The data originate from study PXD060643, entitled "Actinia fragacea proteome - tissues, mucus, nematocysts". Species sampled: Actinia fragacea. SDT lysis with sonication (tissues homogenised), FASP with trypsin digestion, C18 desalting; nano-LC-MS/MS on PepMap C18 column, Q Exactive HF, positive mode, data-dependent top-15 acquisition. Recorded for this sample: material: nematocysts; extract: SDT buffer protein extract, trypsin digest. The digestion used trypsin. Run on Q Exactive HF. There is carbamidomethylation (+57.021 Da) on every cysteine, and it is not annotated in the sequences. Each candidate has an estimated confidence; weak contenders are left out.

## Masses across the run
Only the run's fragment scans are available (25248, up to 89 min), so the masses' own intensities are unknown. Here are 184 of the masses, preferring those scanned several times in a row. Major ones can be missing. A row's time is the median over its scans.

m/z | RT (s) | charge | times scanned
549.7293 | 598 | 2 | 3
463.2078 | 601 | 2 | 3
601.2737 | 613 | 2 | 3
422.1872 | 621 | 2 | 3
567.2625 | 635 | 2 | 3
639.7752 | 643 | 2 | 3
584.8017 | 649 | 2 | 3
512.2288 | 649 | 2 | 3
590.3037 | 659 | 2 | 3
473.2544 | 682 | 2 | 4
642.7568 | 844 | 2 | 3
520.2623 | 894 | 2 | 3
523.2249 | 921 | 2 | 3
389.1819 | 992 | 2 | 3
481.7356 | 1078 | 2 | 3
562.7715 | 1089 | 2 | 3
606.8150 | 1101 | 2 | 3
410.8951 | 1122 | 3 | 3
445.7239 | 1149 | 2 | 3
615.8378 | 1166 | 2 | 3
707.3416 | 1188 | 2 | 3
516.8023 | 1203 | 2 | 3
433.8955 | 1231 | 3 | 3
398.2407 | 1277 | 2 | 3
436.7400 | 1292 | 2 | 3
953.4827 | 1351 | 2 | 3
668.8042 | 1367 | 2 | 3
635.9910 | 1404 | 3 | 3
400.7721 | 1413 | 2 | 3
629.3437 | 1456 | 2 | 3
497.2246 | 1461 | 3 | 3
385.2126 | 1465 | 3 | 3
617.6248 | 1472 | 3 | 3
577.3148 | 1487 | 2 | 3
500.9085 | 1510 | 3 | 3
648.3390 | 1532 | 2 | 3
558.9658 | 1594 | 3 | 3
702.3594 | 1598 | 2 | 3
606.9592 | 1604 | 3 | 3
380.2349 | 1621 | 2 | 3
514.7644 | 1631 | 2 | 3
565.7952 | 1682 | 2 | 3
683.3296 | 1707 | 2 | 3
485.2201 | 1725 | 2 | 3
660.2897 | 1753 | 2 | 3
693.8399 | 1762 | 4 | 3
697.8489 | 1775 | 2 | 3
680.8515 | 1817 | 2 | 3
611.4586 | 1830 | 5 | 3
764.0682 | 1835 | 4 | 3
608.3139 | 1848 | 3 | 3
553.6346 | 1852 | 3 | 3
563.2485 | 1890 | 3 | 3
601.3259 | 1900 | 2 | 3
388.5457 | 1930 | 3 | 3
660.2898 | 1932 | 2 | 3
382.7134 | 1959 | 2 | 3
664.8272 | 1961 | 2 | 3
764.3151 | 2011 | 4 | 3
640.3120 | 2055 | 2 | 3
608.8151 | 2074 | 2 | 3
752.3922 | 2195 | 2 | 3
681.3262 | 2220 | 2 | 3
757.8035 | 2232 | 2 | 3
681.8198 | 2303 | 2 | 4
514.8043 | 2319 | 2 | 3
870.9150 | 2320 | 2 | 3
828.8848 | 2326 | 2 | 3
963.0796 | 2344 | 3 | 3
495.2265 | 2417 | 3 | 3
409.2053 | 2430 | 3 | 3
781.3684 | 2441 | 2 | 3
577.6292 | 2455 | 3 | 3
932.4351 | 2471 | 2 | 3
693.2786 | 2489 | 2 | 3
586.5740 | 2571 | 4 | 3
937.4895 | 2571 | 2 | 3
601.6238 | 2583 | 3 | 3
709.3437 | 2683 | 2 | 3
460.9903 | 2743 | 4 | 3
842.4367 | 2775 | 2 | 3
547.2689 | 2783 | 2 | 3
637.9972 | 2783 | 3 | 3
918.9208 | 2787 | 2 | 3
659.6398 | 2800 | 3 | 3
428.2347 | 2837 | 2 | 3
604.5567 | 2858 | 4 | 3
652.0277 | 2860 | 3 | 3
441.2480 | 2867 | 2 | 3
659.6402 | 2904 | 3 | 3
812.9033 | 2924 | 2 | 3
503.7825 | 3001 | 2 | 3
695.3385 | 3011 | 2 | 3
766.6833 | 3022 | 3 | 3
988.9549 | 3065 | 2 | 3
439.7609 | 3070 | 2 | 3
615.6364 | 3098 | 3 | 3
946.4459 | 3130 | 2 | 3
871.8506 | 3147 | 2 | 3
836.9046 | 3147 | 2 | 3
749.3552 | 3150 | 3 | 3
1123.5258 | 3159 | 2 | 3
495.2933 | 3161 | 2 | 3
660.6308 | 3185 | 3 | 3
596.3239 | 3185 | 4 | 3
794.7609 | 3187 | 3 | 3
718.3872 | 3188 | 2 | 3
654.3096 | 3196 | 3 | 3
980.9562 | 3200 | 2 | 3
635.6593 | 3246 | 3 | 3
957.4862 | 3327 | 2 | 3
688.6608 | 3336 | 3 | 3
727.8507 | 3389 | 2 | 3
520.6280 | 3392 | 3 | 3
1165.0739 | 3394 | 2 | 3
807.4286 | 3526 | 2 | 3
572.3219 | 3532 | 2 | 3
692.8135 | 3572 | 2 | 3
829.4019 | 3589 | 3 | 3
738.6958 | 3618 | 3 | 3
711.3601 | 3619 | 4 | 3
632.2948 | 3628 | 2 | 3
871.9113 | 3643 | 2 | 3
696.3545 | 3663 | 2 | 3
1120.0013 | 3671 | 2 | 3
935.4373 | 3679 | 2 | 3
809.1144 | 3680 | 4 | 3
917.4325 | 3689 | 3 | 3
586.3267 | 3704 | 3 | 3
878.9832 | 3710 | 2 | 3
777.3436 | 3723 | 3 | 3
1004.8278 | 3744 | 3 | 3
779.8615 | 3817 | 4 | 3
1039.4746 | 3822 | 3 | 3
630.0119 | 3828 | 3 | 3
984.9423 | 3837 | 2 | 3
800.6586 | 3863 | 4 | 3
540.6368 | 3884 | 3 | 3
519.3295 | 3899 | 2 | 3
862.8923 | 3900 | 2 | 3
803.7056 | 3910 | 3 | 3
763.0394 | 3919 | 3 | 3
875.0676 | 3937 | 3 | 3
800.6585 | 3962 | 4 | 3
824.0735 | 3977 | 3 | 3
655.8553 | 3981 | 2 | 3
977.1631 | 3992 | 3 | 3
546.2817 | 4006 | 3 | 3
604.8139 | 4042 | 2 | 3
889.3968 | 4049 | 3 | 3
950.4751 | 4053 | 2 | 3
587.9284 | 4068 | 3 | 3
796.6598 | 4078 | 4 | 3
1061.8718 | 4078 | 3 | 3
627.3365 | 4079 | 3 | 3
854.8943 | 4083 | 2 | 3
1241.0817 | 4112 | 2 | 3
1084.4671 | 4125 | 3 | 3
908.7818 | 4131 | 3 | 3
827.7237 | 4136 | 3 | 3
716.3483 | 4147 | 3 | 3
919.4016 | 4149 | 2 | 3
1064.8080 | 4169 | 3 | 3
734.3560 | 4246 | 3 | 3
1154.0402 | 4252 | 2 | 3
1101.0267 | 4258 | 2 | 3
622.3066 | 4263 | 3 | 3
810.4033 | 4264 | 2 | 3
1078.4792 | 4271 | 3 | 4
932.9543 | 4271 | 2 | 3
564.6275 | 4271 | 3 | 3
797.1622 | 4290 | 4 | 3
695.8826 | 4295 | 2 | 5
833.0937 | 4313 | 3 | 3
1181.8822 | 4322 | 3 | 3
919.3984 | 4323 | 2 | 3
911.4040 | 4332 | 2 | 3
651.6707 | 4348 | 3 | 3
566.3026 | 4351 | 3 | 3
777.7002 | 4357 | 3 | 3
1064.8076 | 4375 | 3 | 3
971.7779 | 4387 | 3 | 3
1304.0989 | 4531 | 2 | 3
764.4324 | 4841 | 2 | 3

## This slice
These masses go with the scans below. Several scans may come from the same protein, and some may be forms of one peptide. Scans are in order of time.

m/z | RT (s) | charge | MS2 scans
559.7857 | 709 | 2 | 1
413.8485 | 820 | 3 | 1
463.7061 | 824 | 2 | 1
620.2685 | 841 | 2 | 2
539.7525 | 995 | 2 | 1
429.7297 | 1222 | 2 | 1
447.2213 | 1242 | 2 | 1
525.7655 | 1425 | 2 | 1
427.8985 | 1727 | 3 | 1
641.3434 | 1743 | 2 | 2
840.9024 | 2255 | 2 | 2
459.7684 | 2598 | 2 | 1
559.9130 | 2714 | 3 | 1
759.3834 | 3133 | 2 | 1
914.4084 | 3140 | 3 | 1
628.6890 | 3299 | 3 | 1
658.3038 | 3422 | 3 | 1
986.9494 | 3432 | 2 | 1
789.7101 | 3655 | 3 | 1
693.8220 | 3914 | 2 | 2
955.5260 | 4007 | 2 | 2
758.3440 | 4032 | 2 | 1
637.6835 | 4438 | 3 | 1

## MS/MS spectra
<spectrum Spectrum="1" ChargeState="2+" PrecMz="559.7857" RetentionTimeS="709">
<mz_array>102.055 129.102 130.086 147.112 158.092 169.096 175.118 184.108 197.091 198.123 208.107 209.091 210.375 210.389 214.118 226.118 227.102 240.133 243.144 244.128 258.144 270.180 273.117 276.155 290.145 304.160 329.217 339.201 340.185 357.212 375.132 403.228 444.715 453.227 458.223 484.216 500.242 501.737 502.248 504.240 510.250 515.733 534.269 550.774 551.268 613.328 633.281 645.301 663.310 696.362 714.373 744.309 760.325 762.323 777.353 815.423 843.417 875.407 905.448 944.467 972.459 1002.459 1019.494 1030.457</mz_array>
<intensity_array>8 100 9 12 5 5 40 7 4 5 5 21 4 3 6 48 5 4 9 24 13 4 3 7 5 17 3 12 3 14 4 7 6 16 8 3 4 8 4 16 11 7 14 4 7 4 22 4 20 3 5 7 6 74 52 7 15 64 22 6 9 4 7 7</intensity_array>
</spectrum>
Suggested sequence: VNKNEMIDR
Confidence in the match: 99%
Source protein: Uncharacterized protein LOC116296163 isoform X1 (LOC116296163, A0A6P8I4Z4, Actinia tenebrosa)
Fragment ions: y_6 (777.353), y_1 (175.118), y_7 (905.448), y_5 (663.310), y_7^2 (453.227), y_4 (534.269), y_8^2 (510.250), Imm-E (102.055), y_8-NH3^2 (501.737), y_3 (403.228), prec-NH3^2 (551.268), y_8 (1019.494), y_6-NH3 (760.325), y_7-NH3^2 (444.715), b_2 (214.118), y_2 (290.145), y_1-NH3 (158.092), NEM internal (375.132), y_8-NH3 (1002.459), prec-H2O^2 (550.774), y_5-H2O (645.301), b_2-NH3 (197.091), y_2-NH3 (273.117)

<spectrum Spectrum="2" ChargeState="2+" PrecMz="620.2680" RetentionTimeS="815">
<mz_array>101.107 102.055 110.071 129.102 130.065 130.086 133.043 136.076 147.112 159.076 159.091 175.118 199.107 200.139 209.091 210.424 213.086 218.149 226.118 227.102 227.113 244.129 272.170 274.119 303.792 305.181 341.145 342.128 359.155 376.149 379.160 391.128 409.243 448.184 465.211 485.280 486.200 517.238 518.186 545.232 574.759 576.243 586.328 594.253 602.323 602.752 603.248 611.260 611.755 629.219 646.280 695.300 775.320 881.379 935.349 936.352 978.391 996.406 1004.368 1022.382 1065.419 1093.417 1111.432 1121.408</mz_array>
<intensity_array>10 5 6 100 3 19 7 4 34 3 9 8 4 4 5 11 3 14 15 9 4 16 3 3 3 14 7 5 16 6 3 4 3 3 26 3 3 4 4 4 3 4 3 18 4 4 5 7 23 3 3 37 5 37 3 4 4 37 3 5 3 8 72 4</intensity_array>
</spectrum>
Suggested sequence: KDDWTECSAK
Confidence in the match: 99%
Source protein: a variant or close relative of Uncharacterized protein LOC116296163 isoform X1 (LOC116296163, A0A6P8I4Z4, Actinia tenebrosa)
Fragment ions: y_1-H2O (129.102), y_9 (1111.432), y_6 (695.300), y_8 (996.406), y_7 (881.379), y_1 (147.112), y_4 (465.211), prec-NH3^2 (611.755), y_1-NH3 (130.086), y_5 (594.253), b_2 (244.129), b_3 (359.155), b_2-H2O (226.118), y_2 (218.149), y_3 (305.181), a_1 (101.107), Imm-W (159.091), b_2-NH3 (227.102), b_9 (1093.417), prec-H2O^2 (611.260), b_3-H2O (341.145), Imm-C(cam) (133.043), b_3-NH3 (342.128), Imm-E (102.055), b_8 (1022.382), b_6 (775.320), y_2-H2O (200.139), a_4 (517.238), y_5-H2O (576.243), y_8-H2O (978.391), b_4 (545.232), b_7+i (936.352), TEC internal (391.128), DDWT internal (518.186), b_6-H2O^2 (379.160), y_4-NH3 (448.184), b_7 (935.349), b_8-H2O (1004.368), b_5 (646.280), SA internal (159.076)

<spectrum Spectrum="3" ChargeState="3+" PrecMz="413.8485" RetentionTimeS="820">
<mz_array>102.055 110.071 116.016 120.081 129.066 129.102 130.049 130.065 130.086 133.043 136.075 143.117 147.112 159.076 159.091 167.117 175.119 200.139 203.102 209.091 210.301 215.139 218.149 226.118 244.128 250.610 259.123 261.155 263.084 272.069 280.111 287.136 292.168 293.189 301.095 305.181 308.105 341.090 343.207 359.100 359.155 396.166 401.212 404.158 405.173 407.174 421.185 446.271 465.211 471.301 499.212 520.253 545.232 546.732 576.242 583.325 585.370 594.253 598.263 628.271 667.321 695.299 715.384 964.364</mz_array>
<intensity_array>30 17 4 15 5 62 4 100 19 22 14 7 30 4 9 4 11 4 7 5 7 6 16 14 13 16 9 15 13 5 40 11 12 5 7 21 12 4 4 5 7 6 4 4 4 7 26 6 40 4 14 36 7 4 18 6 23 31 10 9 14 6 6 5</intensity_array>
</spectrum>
Same neutral mass as scan 2, at another charge and at about the same time. Shared peaks include that scan's b_3, b_4, y_1, y_2, y_3, y_4, y_5 and y_6.
Suggested sequence: KDDWTECSAK
Confidence in the match: 99%
Source protein: a variant or close relative of Uncharacterized protein LOC116296163 isoform X1 (LOC116296163, A0A6P8I4Z4, Actinia tenebrosa)
Fragment ions: y_1-H2O (129.102), y_4 (465.211), y_5 (594.253), y_1 (147.112), Imm-E (102.055), Imm-C(cam) (133.043), y_3 (305.181), y_1-NH3 (130.086), y_5-H2O (576.242), y_2 (218.149), b_2-H2O (226.118), b_2 (244.128), Imm-W (159.091), b_5-H2O (628.271), b_3 (359.155), b_4 (545.232), y_6 (695.299), y_2-H2O (200.139)

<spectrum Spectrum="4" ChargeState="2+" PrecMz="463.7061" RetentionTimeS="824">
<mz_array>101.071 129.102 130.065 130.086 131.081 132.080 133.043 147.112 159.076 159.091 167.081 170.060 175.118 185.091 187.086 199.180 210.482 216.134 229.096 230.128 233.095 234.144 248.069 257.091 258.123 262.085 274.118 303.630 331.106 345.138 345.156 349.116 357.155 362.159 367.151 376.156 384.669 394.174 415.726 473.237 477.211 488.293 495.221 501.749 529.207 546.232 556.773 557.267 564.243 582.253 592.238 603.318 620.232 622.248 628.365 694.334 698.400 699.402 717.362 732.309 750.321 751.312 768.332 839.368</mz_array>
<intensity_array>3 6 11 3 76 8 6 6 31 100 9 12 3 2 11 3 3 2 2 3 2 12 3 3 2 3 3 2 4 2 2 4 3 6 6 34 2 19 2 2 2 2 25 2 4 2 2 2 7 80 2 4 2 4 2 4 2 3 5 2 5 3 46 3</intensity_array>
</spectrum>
Suggested sequence: SAWSTCSK
Confidence in the match: 99%
Source protein: Uncharacterized protein LOC116296163 isoform X1 (LOC116296163, A0A6P8I4Z4, Actinia tenebrosa)
Fragment ions: Imm-W (159.091), y_5 (582.253), a_2 (131.081), y_6 (768.332), y_6-NH3^2 (376.156), b_2 (159.076), y_4 (495.221), y_3 (394.174), y_2 (234.144), y_5-H2O (564.243), Imm-C(cam) (133.043), y_1-H2O (129.102), y_1 (147.112), y_6-H2O (750.321), STC-H2O internal (331.106), STC internal (349.116), WS internal (274.118), y_7 (839.368), y_1-NH3 (130.086), AW-CO internal (230.128), y_6-NH3 (751.312), TC internal (262.085), CS internal (248.069), y_2-H2O (216.134), b_3 (345.156), AW internal (258.123), y_6^2 (384.669), y_4-H2O (477.211)

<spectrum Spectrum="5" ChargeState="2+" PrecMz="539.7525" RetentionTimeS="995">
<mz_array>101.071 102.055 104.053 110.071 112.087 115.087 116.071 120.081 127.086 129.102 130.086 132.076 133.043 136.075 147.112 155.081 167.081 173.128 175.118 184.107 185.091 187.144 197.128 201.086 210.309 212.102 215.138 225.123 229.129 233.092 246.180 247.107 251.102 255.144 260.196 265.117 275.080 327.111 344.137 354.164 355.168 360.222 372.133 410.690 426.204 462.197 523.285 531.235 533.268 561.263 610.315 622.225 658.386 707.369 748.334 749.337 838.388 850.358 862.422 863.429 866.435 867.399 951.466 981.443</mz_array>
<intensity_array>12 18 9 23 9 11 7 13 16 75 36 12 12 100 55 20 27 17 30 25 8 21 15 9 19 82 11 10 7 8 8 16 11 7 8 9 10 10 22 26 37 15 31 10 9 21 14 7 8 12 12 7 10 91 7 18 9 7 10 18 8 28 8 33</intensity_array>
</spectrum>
Suggested sequence: PNCPSYNVK
Confidence in the match: 99%
Source protein: Uncharacterized protein LOC116296163 isoform X1 (LOC116296163, A0A6P8I4Z4, Actinia tenebrosa)
Fragment ions: Imm-Y (136.075), y_6 (707.369), b_2 (212.102), y_1-H2O (129.102), y_1 (147.112), y_1-NH3 (130.086), y_8 (981.443), b_3 (372.133), y_7 (867.399), PS-H2O internal (167.081), a_2 (184.107), a_3 (344.137), PSYN internal (462.197), y_3 (360.222), y_4 (523.285), Imm-C(cam) (133.043), y_5 (610.315), PSYNV internal (561.263), SY internal (251.102), NC internal (275.080), PS internal (185.091), y_2 (246.180), SY-H2O internal (233.092), prec-NH3^2 (531.235)

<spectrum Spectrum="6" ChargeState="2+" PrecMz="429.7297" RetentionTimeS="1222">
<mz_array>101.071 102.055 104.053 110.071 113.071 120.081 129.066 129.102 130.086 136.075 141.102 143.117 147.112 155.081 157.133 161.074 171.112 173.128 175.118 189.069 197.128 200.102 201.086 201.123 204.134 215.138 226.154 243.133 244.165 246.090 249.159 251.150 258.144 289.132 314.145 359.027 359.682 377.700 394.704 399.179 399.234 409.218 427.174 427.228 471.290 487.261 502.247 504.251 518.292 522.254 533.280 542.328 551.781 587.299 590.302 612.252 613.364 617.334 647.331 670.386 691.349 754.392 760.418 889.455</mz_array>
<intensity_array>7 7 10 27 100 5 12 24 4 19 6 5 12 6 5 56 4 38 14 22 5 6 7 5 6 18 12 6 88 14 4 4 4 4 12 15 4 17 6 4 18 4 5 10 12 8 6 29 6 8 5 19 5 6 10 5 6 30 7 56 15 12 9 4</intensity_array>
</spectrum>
Suggested sequence: GMGAAGGIPK
Confidence in the match: 99%
Source protein: a variant or close relative of Uncharacterized protein LOC116296163 isoform X1 (LOC116296163, A0A6P8I4Z4, Actinia tenebrosa)
Fragment ions: y_2 (244.165), y_8 (670.386), a_2 (161.074), y_1-H2O (129.102), b_2 (189.069), y_6 (542.328), b_3 (246.090), y_1 (147.112), y_5 (471.290), y_2-H2O (226.154), Imm-M (104.053), GAA internal (200.102), y_7 (613.364), b_6-H2O (427.174), y_1-NH3 (130.086)

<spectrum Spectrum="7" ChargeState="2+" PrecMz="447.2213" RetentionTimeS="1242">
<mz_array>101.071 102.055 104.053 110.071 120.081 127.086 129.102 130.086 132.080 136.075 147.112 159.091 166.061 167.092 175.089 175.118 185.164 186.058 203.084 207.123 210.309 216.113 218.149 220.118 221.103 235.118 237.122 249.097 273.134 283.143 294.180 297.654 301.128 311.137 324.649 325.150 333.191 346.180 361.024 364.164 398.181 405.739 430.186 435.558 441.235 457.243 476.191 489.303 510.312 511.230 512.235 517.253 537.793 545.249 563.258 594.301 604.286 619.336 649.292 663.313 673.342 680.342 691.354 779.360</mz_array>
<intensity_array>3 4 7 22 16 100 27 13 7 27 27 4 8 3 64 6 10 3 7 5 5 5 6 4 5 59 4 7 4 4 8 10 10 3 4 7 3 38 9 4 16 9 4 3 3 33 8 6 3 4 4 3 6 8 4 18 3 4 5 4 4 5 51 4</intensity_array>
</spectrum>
Suggested sequence: AMPHYFK
Confidence in the match: 85%
Source protein: Uncharacterized protein LOC116296163 isoform X1 (LOC116296163, A0A6P8I4Z4, Actinia tenebrosa)
Fragment ions: a_2 (175.089), PH internal (235.118), y_5 (691.354), y_5^2 (346.180), y_3 (457.243), y_1-H2O (129.102), y_1 (147.112), Imm-Y (136.075), Imm-H (110.071), y_4 (594.301), PHY internal (398.181), Imm-F (120.081), y_1-NH3 (130.086), HY internal (301.128), y_4^2 (297.654), y_2 (294.180), PHYF internal (545.249), b_2 (203.084), Imm-M (104.053), PH-CO internal (207.123), YF-CO internal (283.143), HY-CO internal (273.134), YF internal (311.137)

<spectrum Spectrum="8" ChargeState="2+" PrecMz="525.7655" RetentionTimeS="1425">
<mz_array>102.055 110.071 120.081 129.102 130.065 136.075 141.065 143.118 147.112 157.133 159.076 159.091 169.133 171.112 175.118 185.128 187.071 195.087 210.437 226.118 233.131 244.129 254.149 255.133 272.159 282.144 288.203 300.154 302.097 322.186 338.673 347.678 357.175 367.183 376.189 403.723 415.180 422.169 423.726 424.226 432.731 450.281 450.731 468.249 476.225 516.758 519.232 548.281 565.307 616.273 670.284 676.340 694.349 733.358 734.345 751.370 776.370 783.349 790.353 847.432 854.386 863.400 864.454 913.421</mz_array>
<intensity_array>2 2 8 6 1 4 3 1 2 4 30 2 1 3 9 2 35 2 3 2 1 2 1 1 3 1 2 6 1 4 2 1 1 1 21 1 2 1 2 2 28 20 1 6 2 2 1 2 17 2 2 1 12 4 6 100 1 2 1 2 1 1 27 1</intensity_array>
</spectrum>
Suggested sequence: DALGEDKFR
Confidence in the match: 99%
Source protein: Uncharacterized protein LOC116296163 isoform X1 (LOC116296163, A0A6P8I4Z4, Actinia tenebrosa)
Fragment ions: y_6 (751.370), b_2 (187.071), a_2 (159.076), y_7^2 (432.731), y_7 (864.454), y_6^2 (376.189), y_3 (450.281), y_4 (565.307), y_5 (694.349), y_1 (175.118), Imm-F (120.081), y_8^2 (468.249), b_3 (300.154), y_6-NH3 (734.345), AL-CO internal (157.133), y_2 (322.186), y_6-H2O (733.358), LG internal (171.112), a_3 (272.159), prec-H2O^2 (516.758), AL internal (185.128), y_5-H2O^2 (338.673), Imm-E (102.055), DK internal (244.129), y_4-NH3 (548.281), y_7-H2O^2+i (424.226), LGED internal (415.180), y_7-H2O^2 (423.726), y_7-NH3 (847.432), y_5^2 (347.678), GED internal (302.097), y_6-H2O^2 (367.183), LG-CO internal (143.118), b_4 (357.175), y_5-H2O (676.340), b_3-H2O (282.144)

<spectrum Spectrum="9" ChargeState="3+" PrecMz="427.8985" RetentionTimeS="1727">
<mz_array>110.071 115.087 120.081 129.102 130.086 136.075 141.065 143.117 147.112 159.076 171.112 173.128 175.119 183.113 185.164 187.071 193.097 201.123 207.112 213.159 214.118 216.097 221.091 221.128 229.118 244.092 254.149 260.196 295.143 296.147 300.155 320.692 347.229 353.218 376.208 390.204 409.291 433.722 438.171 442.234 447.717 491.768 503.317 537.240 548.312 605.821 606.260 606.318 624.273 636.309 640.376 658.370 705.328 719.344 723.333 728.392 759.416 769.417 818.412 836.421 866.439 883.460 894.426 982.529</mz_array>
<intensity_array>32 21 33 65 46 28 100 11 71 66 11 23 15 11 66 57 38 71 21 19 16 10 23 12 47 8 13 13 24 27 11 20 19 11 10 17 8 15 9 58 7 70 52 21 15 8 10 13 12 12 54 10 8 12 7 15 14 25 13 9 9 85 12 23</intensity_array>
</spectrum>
Suggested sequence: ADLVNEHGVSIK
Confidence in the match: 99%
Source protein: a variant or close relative of Uncharacterized protein LOC116296163 isoform X1 (LOC116296163, A0A6P8I4Z4, Actinia tenebrosa)
Fragment ions: y_8 (883.460), y_1 (147.112), SI internal (201.123), y_9^2 (491.768), LV-CO internal (185.164), a_2 (159.076), y_1-H2O (129.102), y_8^2 (442.234), b_2 (187.071), y_6 (640.376), y_5 (503.317), DL internal (229.118), y_1-NH3 (130.086), Imm-H (110.071), y_7 (769.417), SI-CO internal (173.128), y_9 (982.529), y_6^2 (320.692), LV internal (213.159), y_3 (347.229), VN internal (214.118), y_10^2 (548.312), y_8-NH3^2 (433.722), y_2 (260.196), SI-H2O internal (183.113), b_3 (300.155), y_7-H2O^2 (376.208), NE-CO internal (216.097), y_8-NH3 (866.439), NEHG internal (438.171), NE internal (244.092), y_11^2 (605.821)

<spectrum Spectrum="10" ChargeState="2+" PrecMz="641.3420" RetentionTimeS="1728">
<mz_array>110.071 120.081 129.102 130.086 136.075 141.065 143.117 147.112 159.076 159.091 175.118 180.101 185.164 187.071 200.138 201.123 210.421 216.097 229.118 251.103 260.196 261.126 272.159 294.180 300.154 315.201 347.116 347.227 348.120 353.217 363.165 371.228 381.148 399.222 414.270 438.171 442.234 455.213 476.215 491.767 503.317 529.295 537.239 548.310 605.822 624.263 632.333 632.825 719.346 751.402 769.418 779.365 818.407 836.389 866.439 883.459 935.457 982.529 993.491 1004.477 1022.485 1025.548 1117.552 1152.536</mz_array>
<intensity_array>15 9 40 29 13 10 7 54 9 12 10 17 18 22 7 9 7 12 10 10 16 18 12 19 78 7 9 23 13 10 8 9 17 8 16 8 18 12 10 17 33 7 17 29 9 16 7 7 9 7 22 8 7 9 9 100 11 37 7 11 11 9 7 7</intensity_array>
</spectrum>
Same neutral mass as scan 9, in a different charge state and at about the same time. The peaks in common include that scan's y_5, y_7, y_8, y_8^2, y_9, y_9^2, y_10^2 and y_11^2.
Suggested sequence: ADLVNEHGVSIK
Confidence in the match: 99%
Source protein: a variant or close relative of Uncharacterized protein LOC116296163 isoform X1 (LOC116296163, A0A6P8I4Z4, Actinia tenebrosa)
Fragment ions: y_8 (883.459), b_3 (300.154), y_1 (147.112), y_1-H2O (129.102), y_9 (982.529), y_5 (503.317), y_10^2 (548.310), y_1-NH3 (130.086), y_3 (347.227), y_7 (769.418), b_2 (187.071), y_8^2 (442.234), y_9^2 (491.767), NEH internal (381.148), y_2 (260.196), Imm-H (110.071), a_3 (272.159), b_10-H2O (1004.477), b_9 (935.457), b_10 (1022.485), DL internal (229.118), y_8-NH3 (866.439), a_4 (371.228), SI internal (201.123), a_2 (159.076), b_8 (836.389), y_11^2 (605.822), b_7 (779.365), NEHG internal (438.171), b_4 (399.222), prec-NH3^2 (632.825), y_7-H2O (751.402), prec-H2O^2 (632.333), b_11-H2O (1117.552)

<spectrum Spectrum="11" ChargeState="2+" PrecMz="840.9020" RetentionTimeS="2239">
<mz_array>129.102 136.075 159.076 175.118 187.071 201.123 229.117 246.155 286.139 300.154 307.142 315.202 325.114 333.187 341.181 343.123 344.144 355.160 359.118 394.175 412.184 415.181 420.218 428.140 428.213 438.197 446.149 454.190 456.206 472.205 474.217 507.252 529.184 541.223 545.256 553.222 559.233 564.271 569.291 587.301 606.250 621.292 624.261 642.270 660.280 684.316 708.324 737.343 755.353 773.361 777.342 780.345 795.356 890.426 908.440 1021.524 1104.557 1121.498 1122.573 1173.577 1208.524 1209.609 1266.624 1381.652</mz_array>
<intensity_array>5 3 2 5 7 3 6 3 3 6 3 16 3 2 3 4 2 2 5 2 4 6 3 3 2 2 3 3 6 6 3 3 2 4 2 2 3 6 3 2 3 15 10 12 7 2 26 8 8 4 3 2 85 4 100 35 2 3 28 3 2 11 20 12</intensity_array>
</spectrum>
Suggested sequence: ADLDGSTIISSGGSSSAR
Confidence in the match: 99%
Source protein: a variant or close relative of Uncharacterized protein LOC116296163 isoform X1 (LOC116296163, A0A6P8I4Z4, Actinia tenebrosa)
Fragment ions: y_10 (908.440), y_9 (795.356), y_11 (1021.524), y_12 (1122.573), y_8 (708.324), y_14 (1266.624), y_7 (621.292), y_15 (1381.652), b_7-H2O (642.270), y_13 (1209.609), b_8-H2O (755.353), b_7 (660.280), b_2 (187.071), DL internal (229.117), y_6 (564.271), b_4 (415.181), b_3 (300.154), b_5 (472.205), y_1 (175.118), b_8 (773.361), y_10-H2O (890.426), b_6-H2O (541.223), LDG internal (286.139), y_4 (420.218), y_9-H2O (777.342), y_5 (507.252), b_6 (559.233), IS internal (201.123), y_2 (246.155), b_5-H2O (454.190), DLD internal (344.144), a_2 (159.076), y_12-H2O (1104.557), y_3 (333.187)

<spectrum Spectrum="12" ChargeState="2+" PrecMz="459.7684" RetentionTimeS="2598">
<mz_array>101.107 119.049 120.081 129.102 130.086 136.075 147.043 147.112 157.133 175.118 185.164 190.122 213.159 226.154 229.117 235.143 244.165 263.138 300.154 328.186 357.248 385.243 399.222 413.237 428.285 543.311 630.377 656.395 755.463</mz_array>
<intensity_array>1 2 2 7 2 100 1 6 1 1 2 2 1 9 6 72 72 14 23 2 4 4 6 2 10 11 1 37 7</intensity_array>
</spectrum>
Suggested sequence: YVLDALPK
Confidence in the match: 99%
Source protein: Uncharacterized protein LOC116296163 isoform X1 (LOC116296163, A0A6P8I4Z4, Actinia tenebrosa)
Fragment ions: Imm-Y (136.075), y_2 (244.165), a_2 (235.143), y_6 (656.395), LDA internal (300.154), b_2 (263.138), y_5 (543.311), y_4 (428.285), y_2-H2O (226.154), y_7 (755.463), y_1-H2O (129.102), y_1 (147.112), VLDA internal (399.222), LD internal (229.117), y_3 (357.248), LDAL internal (413.237), VL-CO internal (185.164), VLD internal (328.186), y_1-NH3 (130.086), VL internal (213.159), Imm-K (101.107)

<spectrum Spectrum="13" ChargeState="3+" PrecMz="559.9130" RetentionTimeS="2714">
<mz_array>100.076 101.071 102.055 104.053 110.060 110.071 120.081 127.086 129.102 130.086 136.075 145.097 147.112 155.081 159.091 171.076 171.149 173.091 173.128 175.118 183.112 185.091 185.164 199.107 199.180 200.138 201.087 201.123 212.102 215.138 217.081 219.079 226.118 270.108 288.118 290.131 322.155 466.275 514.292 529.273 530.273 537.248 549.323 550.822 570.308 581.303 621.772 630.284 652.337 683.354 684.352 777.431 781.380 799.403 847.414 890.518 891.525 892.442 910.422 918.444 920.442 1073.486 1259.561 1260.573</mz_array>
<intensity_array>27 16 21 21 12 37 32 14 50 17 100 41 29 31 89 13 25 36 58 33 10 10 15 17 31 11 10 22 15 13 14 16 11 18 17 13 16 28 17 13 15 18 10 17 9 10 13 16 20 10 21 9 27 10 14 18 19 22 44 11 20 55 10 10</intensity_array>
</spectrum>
Suggested sequence: ATDMWYEEADKYR
Confidence in the match: 99%
Source protein: Secreted protein PRY1-like (LOC116289051, A0A6P8H5Z8, Actinia tenebrosa)
Fragment ions: Imm-Y (136.075), Imm-W (159.091), y_8 (1073.486), y_7 (910.422), a_2 (145.097), b_2 (173.091), y_1 (175.118), b_2-H2O (155.081), y_3 (466.275), y_6 (781.380), Imm-E (102.055), Imm-M (104.053), y_5 (652.337), b_3-H2O (270.108), y_8^2 (537.248), b_3 (288.118), y_9^2 (630.284), TD internal (217.081), y_9-NH3^2 (621.772), y_9+i (1260.573), y_4 (581.303), EA internal (201.087), y_9 (1259.561)

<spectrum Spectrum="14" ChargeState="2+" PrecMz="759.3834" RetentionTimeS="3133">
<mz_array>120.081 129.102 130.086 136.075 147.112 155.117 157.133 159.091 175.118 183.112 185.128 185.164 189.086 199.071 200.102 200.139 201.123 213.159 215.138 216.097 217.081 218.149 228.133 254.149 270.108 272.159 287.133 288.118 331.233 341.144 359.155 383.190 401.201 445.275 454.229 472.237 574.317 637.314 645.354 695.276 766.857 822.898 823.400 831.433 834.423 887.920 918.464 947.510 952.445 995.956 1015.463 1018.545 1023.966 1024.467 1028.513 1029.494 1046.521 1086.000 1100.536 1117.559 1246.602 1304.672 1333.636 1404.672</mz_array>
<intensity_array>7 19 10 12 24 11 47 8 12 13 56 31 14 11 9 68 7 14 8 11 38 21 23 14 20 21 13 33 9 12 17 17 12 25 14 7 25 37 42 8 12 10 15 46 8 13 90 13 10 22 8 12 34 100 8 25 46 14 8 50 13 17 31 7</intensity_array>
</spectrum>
Suggested sequence: LASEAQSWAENLAK
Confidence in the match: 99%
Source protein: Secreted protein PRY1-like (LOC116289051, A0A6P8H5Z8, Actinia tenebrosa)
Fragment ions: y_8 (918.464), y_2-H2O (200.139), b_2 (185.128), y_10 (1117.559), a_2 (157.133), y_7 (831.433), y_9 (1046.521), y_6 (645.354), SE internal (217.081), ASE internal (288.118), y_12 (1333.636), y_5 (574.317), y_4 (445.275), y_9-NH3 (1029.494), y_1 (147.112), NL internal (228.133), y_2 (218.149), b_3 (272.159), ASE-H2O internal (270.108), y_1-H2O (129.102), b_4-H2O (383.190), ASEA internal (359.155), b_5-H2O (454.229), SE-CO internal (189.086), b_3-H2O (254.149), y_11 (1246.602), AQS internal (287.133), b_4 (401.201), SE-H2O internal (199.071), QS internal (216.097), y_1-NH3 (130.086), AQ internal (200.102), y_3 (331.233), y_9-H2O (1028.513), Imm-W (159.091), y_10-NH3 (1100.536), b_5 (472.237), y_13 (1404.672), y_2-NH3 (201.123)

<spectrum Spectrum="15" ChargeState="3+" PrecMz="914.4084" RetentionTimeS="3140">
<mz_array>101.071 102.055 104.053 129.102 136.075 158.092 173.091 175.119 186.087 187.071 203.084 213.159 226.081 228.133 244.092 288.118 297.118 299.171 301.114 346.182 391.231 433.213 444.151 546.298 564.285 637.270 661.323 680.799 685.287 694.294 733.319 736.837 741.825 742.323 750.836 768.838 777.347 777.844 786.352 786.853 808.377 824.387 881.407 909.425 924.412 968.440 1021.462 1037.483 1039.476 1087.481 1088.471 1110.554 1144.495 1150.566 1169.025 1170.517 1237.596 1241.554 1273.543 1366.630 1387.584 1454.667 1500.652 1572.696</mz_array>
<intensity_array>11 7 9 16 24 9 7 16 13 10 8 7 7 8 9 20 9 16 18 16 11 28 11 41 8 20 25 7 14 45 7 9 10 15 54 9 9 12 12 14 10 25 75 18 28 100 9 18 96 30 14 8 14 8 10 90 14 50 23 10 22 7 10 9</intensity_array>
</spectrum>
Suggested sequence: NALQHSTGDYGENLAMASGYDLSGNR
Confidence in the match: 99%
Source protein: Secreted protein PRY1-like (LOC116289051, A0A6P8H5Z8, Actinia tenebrosa)
Fragment ions: y_9 (968.440), y_10 (1039.476), y_11 (1170.517), y_8 (881.407), b_14^2 (750.836), y_12 (1241.554), b_13^2 (694.294), y_5 (546.298), b_10 (1087.481), y_4 (433.213), b_9 (924.412), y_6 (661.323), y_7 (824.387), Imm-Y (136.075), b_12 (1273.543), b_13 (1387.584), b_12^2 (637.270), GEN internal (301.114), b_3 (299.171), y_3 (346.182), y_1 (175.119), b_14-NH3^2 (742.323), b_13-H2O^2 (685.287), b_15^2+i (786.853), b_11 (1144.495), b_2 (186.087), b_15^2 (786.352), b_15-NH3^2 (777.844), Imm-Q (101.071), b_14-H2O^2 (741.825), GE internal (187.071), y_10-H2O (1021.462), Imm-M (104.053), EN internal (244.092), b_15-H2O^2 (777.347), a_2 (158.092), NL internal (228.133), b_5 (564.285), AM internal (203.084), Imm-E (102.055), EN-H2O internal (226.081)

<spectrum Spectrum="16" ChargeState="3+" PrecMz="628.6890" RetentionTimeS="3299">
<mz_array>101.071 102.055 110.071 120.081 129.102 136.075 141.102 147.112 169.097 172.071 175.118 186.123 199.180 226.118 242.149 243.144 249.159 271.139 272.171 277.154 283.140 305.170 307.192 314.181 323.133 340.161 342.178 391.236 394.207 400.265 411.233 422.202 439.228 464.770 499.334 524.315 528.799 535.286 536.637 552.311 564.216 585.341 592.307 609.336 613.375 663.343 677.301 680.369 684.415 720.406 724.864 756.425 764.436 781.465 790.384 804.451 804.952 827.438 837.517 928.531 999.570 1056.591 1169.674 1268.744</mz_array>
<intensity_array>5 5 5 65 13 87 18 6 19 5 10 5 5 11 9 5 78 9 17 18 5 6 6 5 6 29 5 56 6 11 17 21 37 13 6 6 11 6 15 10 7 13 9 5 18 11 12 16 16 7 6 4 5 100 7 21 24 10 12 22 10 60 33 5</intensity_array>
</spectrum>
Suggested sequence: YLPAGNVIGAFPANVKPR
Confidence in the match: 99%
Source protein: Secreted protein PRY1-like (LOC116289051, A0A6P8H5Z8, Actinia tenebrosa)
Fragment ions: y_7 (781.465), Imm-Y (136.075), a_2 (249.159), Imm-F (120.081), y_10 (1056.591), y_7^2 (391.236), PAGNV internal (439.228), y_11 (1169.674), PAGN internal (340.161), y_16^2+i (804.952), y_8 (928.531), y_16^2 (804.451), PA internal (169.097), y_5 (613.375), b_2 (277.154), PA-CO internal (141.102), y_2 (272.171), y_6 (684.415), y_16^3 (536.637), y_11^2 (585.341), y_8^2 (464.770), y_3 (400.265), PAG internal (226.118), y_10^2 (528.799), y_1 (175.118), PAGNVI internal (552.311), y_9 (999.570), GNV internal (271.139), IGA internal (242.149), y_14^2 (720.406), y_4 (499.334), y_5^2 (307.192), PAN internal (283.140), GN internal (172.071), y_7-NH3 (764.436), y_12 (1268.744), AGNV internal (342.178)

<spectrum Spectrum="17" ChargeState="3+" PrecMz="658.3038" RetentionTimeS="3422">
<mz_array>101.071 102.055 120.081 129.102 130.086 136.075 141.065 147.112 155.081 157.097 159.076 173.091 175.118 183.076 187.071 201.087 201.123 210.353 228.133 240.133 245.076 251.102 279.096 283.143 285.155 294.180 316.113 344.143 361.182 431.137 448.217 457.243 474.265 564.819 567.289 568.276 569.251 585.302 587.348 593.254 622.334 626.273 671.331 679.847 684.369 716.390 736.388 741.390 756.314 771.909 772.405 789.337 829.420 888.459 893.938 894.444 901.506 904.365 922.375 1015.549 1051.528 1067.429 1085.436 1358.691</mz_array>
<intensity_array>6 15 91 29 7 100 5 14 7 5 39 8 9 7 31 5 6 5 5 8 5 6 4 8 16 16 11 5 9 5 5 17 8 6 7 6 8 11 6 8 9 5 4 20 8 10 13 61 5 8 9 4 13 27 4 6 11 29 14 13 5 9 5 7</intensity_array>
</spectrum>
Suggested sequence: EAEKQ[+0.9840]GYDYFGVQYFK
Confidence in the match: 95%
Source protein: a variant or close relative of Uncharacterized protein LOC116296163 isoform X1 (LOC116296163, A0A6P8I4Z4, Actinia tenebrosa)
Fragment ions: Imm-Y (136.075), Imm-F (120.081), y_6 (741.390), Q[+0.9840]G-CO internal (159.076), Q[+0.9840]G internal (187.071), y_1-H2O (129.102), b_8-H2O (904.365), y_7 (888.459), y_3 (457.243), GVQ internal (285.155), y_2 (294.180), a_1 (102.055), b_8 (922.375), y_1 (147.112), y_4 (585.302), b_9-H2O (1067.429), a_2 (173.091), y_5 (684.369), b_5-H2O (569.251), y_4-H2O (567.289), y_1-NH3 (130.086), b_2-H2O (183.076), y_4-NH3 (568.276), YD-CO internal (251.102), Imm-Q (101.071), b_9 (1085.436), GVQY internal (448.217), VQ internal (228.133), b_2 (201.087), b_6-H2O (626.273), GV internal (157.097), y_8 (1051.528), b_7-H2O (789.337), YD internal (279.096)

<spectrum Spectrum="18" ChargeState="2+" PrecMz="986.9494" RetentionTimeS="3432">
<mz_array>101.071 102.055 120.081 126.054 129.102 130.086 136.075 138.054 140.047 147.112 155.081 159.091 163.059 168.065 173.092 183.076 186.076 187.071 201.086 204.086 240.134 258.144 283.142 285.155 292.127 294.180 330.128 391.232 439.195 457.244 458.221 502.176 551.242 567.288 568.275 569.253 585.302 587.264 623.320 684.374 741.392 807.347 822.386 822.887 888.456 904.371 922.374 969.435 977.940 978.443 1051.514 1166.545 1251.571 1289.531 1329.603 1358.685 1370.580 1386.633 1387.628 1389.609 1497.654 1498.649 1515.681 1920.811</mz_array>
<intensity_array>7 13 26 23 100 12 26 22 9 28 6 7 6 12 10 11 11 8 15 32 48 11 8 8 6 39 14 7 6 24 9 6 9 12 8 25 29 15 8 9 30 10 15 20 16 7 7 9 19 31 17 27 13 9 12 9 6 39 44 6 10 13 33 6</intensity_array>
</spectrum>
Same neutral mass as scan 17, at another charge and at about the same time. The peaks in common include that scan's y_1, y_2, y_3, y_4, y_5, y_6, y_7 and y_8.
Suggested sequence: EAEKQ[+0.9840]GYDYFGVQYFK
Confidence in the match: 99%
Source protein: a variant or close relative of Uncharacterized protein LOC116296163 isoform X1 (LOC116296163, A0A6P8I4Z4, Actinia tenebrosa)
Fragment ions: y_1-H2O (129.102), EK-H2O internal (240.134), y_11+i (1387.628), y_2 (294.180), y_11 (1386.633), y_12 (1515.681), prec-NH3^2 (978.443), y_6 (741.392), y_4 (585.302), y_1 (147.112), y_9 (1166.545), Imm-F (120.081), Imm-Y (136.075), b_5-H2O (569.253), y_3 (457.244), y_13^2+i (822.887), prec-H2O^2 (977.940), y_8 (1051.514), y_7 (888.456), b_2 (201.086), b_5 (587.264), y_13^2 (822.386), b_3 (330.128), b_13-H2O (1498.649), a_1 (102.055), y_10 (1329.603), y_1-NH3 (130.086), y_4-H2O (567.288), b_2-H2O (183.076), EK internal (258.144), b_7 (807.347), a_2 (173.092), y_12-H2O (1497.654), b_4 (458.221), y_5 (684.374), b_11 (1289.531), y_4-NH3 (568.275), GVQ internal (285.155), Q[+0.9840]G internal (187.071), b_8 (922.374), b_8-H2O (904.371), Imm-Q (101.071), QY internal (292.127), QYF internal (439.195), b_12-H2O (1370.580)

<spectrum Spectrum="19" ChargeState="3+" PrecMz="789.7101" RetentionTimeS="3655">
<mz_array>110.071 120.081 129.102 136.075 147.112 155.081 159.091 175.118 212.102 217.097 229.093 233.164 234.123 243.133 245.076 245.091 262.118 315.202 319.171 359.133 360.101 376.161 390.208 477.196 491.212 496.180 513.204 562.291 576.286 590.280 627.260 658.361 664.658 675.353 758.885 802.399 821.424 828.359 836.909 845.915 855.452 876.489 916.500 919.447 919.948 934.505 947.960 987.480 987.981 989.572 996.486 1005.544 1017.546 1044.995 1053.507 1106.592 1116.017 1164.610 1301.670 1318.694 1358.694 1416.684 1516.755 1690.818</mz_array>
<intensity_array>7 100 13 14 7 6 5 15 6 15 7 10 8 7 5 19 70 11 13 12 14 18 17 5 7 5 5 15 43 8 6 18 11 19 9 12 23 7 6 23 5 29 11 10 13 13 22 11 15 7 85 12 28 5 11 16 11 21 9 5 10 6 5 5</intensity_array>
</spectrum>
Suggested sequence: FNNPGFSSGTGHFTQLVWAGSR
Confidence in the match: 99%
Source protein: Secreted protein PRY1-like (LOC116289051, A0A6P8H5Z8, Actinia tenebrosa)
Fragment ions: Imm-F (120.081), y_19^2 (996.486), b_2 (262.118), y_5 (576.286), y_9 (1017.546), y_16^2 (845.915), y_18^2 (947.960), y_10 (1164.610), y_6 (675.353), b_2-NH3 (245.091), b_3 (376.161), y_4 (390.208), y_1 (175.118), y_19-NH3^2 (987.981), y_17^2+i (919.948), y_3 (319.171), b_3-NH3 (359.133), y_15^2 (802.399), y_8 (916.500), y_19^3 (664.658), y_19-H2O^2 (987.480), y_12 (1358.694), y_17^2 (919.447), y_14^2 (758.885), y_11 (1301.670), a_2 (234.123), NN internal (229.093), Imm-H (110.071), y_16-H2O^2 (836.909), NP internal (212.102), PG internal (155.081), Imm-W (159.091), y_14 (1516.755), y_16 (1690.818), b_5-NH3 (513.204)

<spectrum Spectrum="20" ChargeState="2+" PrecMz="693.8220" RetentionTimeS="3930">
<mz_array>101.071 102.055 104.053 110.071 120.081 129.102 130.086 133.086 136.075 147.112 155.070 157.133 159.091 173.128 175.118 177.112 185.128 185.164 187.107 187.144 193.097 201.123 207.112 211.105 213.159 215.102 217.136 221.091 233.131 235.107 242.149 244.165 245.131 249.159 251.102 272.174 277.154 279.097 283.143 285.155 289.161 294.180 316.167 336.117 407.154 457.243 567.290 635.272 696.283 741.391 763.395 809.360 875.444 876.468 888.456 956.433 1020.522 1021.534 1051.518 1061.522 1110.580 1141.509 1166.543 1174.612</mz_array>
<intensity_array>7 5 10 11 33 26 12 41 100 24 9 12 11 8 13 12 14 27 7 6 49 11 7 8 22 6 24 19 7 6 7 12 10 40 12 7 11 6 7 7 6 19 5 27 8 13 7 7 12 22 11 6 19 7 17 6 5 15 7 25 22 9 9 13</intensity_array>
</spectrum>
Against scan 18, this peptide measures about 586.25 Da lighter. Recurring here: scan 18's y_1, y_2, y_3, y_6, y_7, y_8 and y_9. Shifted by that mass: scan 18's b_7 to 221.091 (b_2 here), b_8 to 336.117 (b_3 here).
Suggested sequence: GYDYFGVQYFK
Confidence in the match: 99%
Source protein: Uncharacterized protein LOC116296163 isoform X1 (LOC116296163, A0A6P8I4Z4, Actinia tenebrosa)
Fragment ions: Imm-Y (136.075), a_2 (193.097), Imm-F (120.081), b_3 (336.117), y_1-H2O (129.102), y_1 (147.112), y_6 (741.391), y_2 (294.180), b_2 (221.091), y_7 (888.456), y_3 (457.243), y_1-NH3 (130.086), y_2-NH3 (277.154), y_9 (1166.543), GVQ internal (285.155), y_8 (1051.518), y_4-H2O (567.290), Imm-Q (101.071)

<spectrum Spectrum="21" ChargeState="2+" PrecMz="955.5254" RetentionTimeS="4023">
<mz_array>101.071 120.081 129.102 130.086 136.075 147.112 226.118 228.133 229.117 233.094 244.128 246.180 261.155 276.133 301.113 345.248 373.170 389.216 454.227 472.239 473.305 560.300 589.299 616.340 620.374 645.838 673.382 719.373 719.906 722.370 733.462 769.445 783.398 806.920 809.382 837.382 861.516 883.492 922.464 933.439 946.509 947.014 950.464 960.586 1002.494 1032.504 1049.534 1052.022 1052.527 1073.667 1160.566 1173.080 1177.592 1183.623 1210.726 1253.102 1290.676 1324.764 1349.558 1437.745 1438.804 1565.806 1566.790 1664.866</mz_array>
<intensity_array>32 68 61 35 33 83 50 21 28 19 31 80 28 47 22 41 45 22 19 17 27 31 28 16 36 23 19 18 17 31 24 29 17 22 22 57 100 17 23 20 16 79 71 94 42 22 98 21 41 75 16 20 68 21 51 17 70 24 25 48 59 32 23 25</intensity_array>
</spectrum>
Suggested sequence: GSVEVNNHLVGALFQVVK
Confidence in the match: 50%
Competing matches: GSVEVNNHLVGAIFQVVK (50%)
Source protein: Uncharacterized protein LOC116296163 isoform X1 (LOC116296163, A0A6P8I4Z4, Actinia tenebrosa)
Fragment ions for the first candidate: y_8 (861.516), b_10 (1049.534), y_9 (960.586), y_1 (147.112), y_2 (246.180), prec-NH3^2 (947.014), y_10 (1073.667), b_9 (950.464), b_13 (1290.676), Imm-F (120.081), b_12 (1177.592), y_1-H2O (129.102), y_13 (1438.804), b_8 (837.382), y_11 (1210.726), b_3-H2O (226.118), b_14 (1437.745), FQ internal (276.133), b_4 (373.170), y_3 (345.248), y_5 (620.374), y_1-NH3 (130.086), b_15 (1565.806), Imm-Q (101.071), b_3 (244.128), y_14^2 (769.445), b_12^2 (589.299), VE internal (229.117), y_4 (473.305), b_16 (1664.866), y_6 (733.462), y_12 (1324.764), b_13^2 (645.838), a_9 (922.464), b_10-NH3 (1032.504), a_8 (809.382), LFQ internal (389.216), QV internal (228.133), b_9-NH3 (933.439), b_5-H2O (454.227), b_14^2 (719.373), y_16^2 (883.492), y_13^2 (719.906), b_15^2 (783.398), b_5 (472.239), b_12-NH3 (1160.566)

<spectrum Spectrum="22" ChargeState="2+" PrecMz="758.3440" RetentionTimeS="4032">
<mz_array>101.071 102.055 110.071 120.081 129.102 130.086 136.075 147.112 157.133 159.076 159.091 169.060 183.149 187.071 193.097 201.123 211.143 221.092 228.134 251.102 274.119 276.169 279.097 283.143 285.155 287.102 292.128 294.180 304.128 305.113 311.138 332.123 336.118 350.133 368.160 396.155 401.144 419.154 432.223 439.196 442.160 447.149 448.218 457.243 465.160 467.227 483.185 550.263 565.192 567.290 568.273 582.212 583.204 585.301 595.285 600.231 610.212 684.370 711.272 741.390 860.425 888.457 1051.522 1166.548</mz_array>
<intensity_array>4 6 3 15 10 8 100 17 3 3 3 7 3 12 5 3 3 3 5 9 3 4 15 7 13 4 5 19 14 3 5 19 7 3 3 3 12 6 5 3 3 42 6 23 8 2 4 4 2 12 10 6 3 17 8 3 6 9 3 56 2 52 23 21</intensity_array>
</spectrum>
Compared with scan 18, this peptide measures about 457.21 Da lighter. The peaks in common include scan 18's y_2, y_3, y_4, y_5, y_6, y_7, y_8 and y_9. Moved by the same mass: scan 18's b_7 to 350.133 (b_3 here), b_8 to 465.160 (b_4 here).
Suggested sequence: Q[+0.9840]GYDYFGVQYFK
Confidence in the match: 99%
Source protein: a variant or close relative of Uncharacterized protein LOC116296163 isoform X1 (LOC116296163, A0A6P8I4Z4, Actinia tenebrosa)
Fragment ions: Imm-Y (136.075), y_6 (741.390), y_7 (888.457), b_4-H2O (447.149), y_3 (457.243), y_8 (1051.522), y_9 (1166.548), y_2 (294.180), b_3-H2O (332.123), y_1 (147.112), y_4 (585.301), YD internal (279.097), Imm-F (120.081), GVQ internal (285.155), b_2 (187.071), y_4-H2O (567.290), y_1-H2O (129.102), y_4-NH3 (568.273), YD-CO internal (251.102), y_5 (684.370), b_4 (465.160), y_1-NH3 (130.086), YF-CO internal (283.143), b_2-H2O (169.060), GYD internal (336.118), b_5-H2O (610.212), GVQY internal (448.218), a_1 (102.055), FGVQ internal (432.223), GY-CO internal (193.097), YF internal (311.138), VQ internal (228.134), QY internal (292.128), Imm-Q (101.071), y_2-H2O (276.169), DYFG internal (483.185), b_3 (350.133), YDY internal (442.160), YFG internal (368.160), a_2 (159.076), GY internal (221.092), QYF internal (439.196), YFGV internal (467.227)

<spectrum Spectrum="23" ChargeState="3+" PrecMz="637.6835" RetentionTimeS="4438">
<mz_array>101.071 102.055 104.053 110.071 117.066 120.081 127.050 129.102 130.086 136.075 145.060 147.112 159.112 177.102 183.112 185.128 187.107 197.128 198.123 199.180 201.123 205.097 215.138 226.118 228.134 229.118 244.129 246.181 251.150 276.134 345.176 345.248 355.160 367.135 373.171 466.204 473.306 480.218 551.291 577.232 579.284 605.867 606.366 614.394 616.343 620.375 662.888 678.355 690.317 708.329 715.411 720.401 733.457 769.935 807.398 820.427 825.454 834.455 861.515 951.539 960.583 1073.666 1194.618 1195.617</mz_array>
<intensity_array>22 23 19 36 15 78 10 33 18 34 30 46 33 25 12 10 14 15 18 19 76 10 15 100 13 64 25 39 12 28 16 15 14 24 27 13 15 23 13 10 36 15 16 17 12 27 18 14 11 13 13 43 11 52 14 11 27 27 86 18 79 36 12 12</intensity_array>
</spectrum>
Suggested sequence: GSVEVN[+0.9840]NHLVGALFQVVK
Confidence in the match: 45%
Competing matches: GSVEVN[+0.9840]NHLVGAIFQVVK (45%)
Source protein: Uncharacterized protein LOC116296163 isoform X1 (LOC116296163, A0A6P8I4Z4, Actinia tenebrosa)
Fragment ions for the first candidate: b_3-H2O (226.118), y_8 (861.515), y_9 (960.583), Imm-F (120.081), VE-CO internal (201.123), VE internal (229.118), y_14^2 (769.935), y_1 (147.112), y_13^2 (720.401), y_2 (246.181), y_10 (1073.666), Imm-H (110.071), y_1-H2O (129.102), SV-CO internal (159.112), b_2 (145.060), FQ internal (276.134), b_4 (373.171), y_15-H2O^2 (825.454), y_15^2 (834.455), y_5 (620.375), b_3 (244.129), N[+0.9840]NH internal (367.135), Imm-E (102.055), N[+0.9840]NHL internal (480.218), Imm-Q (101.071), y_12^2 (662.888), y_1-NH3 (130.086), y_11^2+i (606.366), a_4 (345.176), y_4 (473.306), y_11^2 (605.867), a_2 (117.066), y_3 (345.248), SV internal (187.107), b_4-H2O (355.160), QV internal (228.134), VN[+0.9840]NH internal (466.204), HL internal (251.150), y_6 (733.457), b_2-H2O (127.050), AL internal (185.128)

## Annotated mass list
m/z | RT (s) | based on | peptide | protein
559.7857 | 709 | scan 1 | VNKNEMIDR | Uncharacterized protein LOC116296163 isoform X1 (A0A6P8I4Z4)
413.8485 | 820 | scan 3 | KDDWTECSAK | a variant or close relative of Uncharacterized protein LOC116296163 isoform X1 (A0A6P8I4Z4)
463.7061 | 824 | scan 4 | SAWSTCSK | Uncharacterized protein LOC116296163 isoform X1 (A0A6P8I4Z4)
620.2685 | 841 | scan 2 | KDDWTECSAK | a variant or close relative of Uncharacterized protein LOC116296163 isoform X1 (A0A6P8I4Z4)
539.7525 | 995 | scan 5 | PNCPSYNVK | Uncharacterized protein LOC116296163 isoform X1 (A0A6P8I4Z4)
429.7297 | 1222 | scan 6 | GMGAAGGIPK | a variant or close relative of Uncharacterized protein LOC116296163 isoform X1 (A0A6P8I4Z4)
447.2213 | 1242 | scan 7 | AMPHYFK | Uncharacterized protein LOC116296163 isoform X1 (A0A6P8I4Z4)
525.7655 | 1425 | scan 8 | DALGEDKFR | Uncharacterized protein LOC116296163 isoform X1 (A0A6P8I4Z4)
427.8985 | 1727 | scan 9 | ADLVNEHGVSIK | a variant or close relative of Uncharacterized protein LOC116296163 isoform X1 (A0A6P8I4Z4)
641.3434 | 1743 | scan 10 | ADLVNEHGVSIK | a variant or close relative of Uncharacterized protein LOC116296163 isoform X1 (A0A6P8I4Z4)
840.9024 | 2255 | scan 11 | ADLDGSTIISSGGSSSAR | a variant or close relative of Uncharacterized protein LOC116296163 isoform X1 (A0A6P8I4Z4)
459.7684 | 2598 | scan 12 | YVLDALPK | Uncharacterized protein LOC116296163 isoform X1 (A0A6P8I4Z4)
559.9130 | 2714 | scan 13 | ATDMWYEEADKYR | Secreted protein PRY1-like (A0A6P8H5Z8)
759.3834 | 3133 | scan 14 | LASEAQSWAENLAK | Secreted protein PRY1-like (A0A6P8H5Z8)
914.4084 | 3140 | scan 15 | NALQHSTGDYGENLAMASGYDLSGNR | Secreted protein PRY1-like (A0A6P8H5Z8)
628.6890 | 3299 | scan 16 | YLPAGNVIGAFPANVKPR | Secreted protein PRY1-like (A0A6P8H5Z8)
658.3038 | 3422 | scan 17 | EAEKQ[+0.9840]GYDYFGVQYFK | a variant or close relative of Uncharacterized protein LOC116296163 isoform X1 (A0A6P8I4Z4)
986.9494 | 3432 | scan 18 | EAEKQ[+0.9840]GYDYFGVQYFK | a variant or close relative of Uncharacterized protein LOC116296163 isoform X1 (A0A6P8I4Z4)
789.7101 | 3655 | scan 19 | FNNPGFSSGTGHFTQLVWAGSR | Secreted protein PRY1-like (A0A6P8H5Z8)
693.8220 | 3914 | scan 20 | GYDYFGVQYFK | Uncharacterized protein LOC116296163 isoform X1 (A0A6P8I4Z4)
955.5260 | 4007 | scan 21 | GSVEVNNHLVGALFQVVK (I or L uncertain) | Uncharacterized protein LOC116296163 isoform X1 (A0A6P8I4Z4)
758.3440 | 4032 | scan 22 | Q[+0.9840]GYDYFGVQYFK | a variant or close relative of Uncharacterized protein LOC116296163 isoform X1 (A0A6P8I4Z4)
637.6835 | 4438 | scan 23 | GSVEVN[+0.9840]NHLVGALFQVVK (I or L uncertain) | Uncharacterized protein LOC116296163 isoform X1 (A0A6P8I4Z4)

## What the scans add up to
- Scans 1, 2, 3, 4, 5, 6, 7, 8, 9, 10, 11, 12, 17, 18, 20, 21, 22 and 23: 14 peptides of Uncharacterized protein LOC116296163 isoform X1 (LOC116296163, A0A6P8I4Z4, Actinia tenebrosa) or of its close relatives.
- Scans 13, 14, 15, 16 and 19: 5 peptides of Secreted protein PRY1-like (LOC116289051, A0A6P8H5Z8, Actinia tenebrosa). These scans cover residues 46-71, 85-106, 126-143, 201-214 and 243-255 of its 330 residues.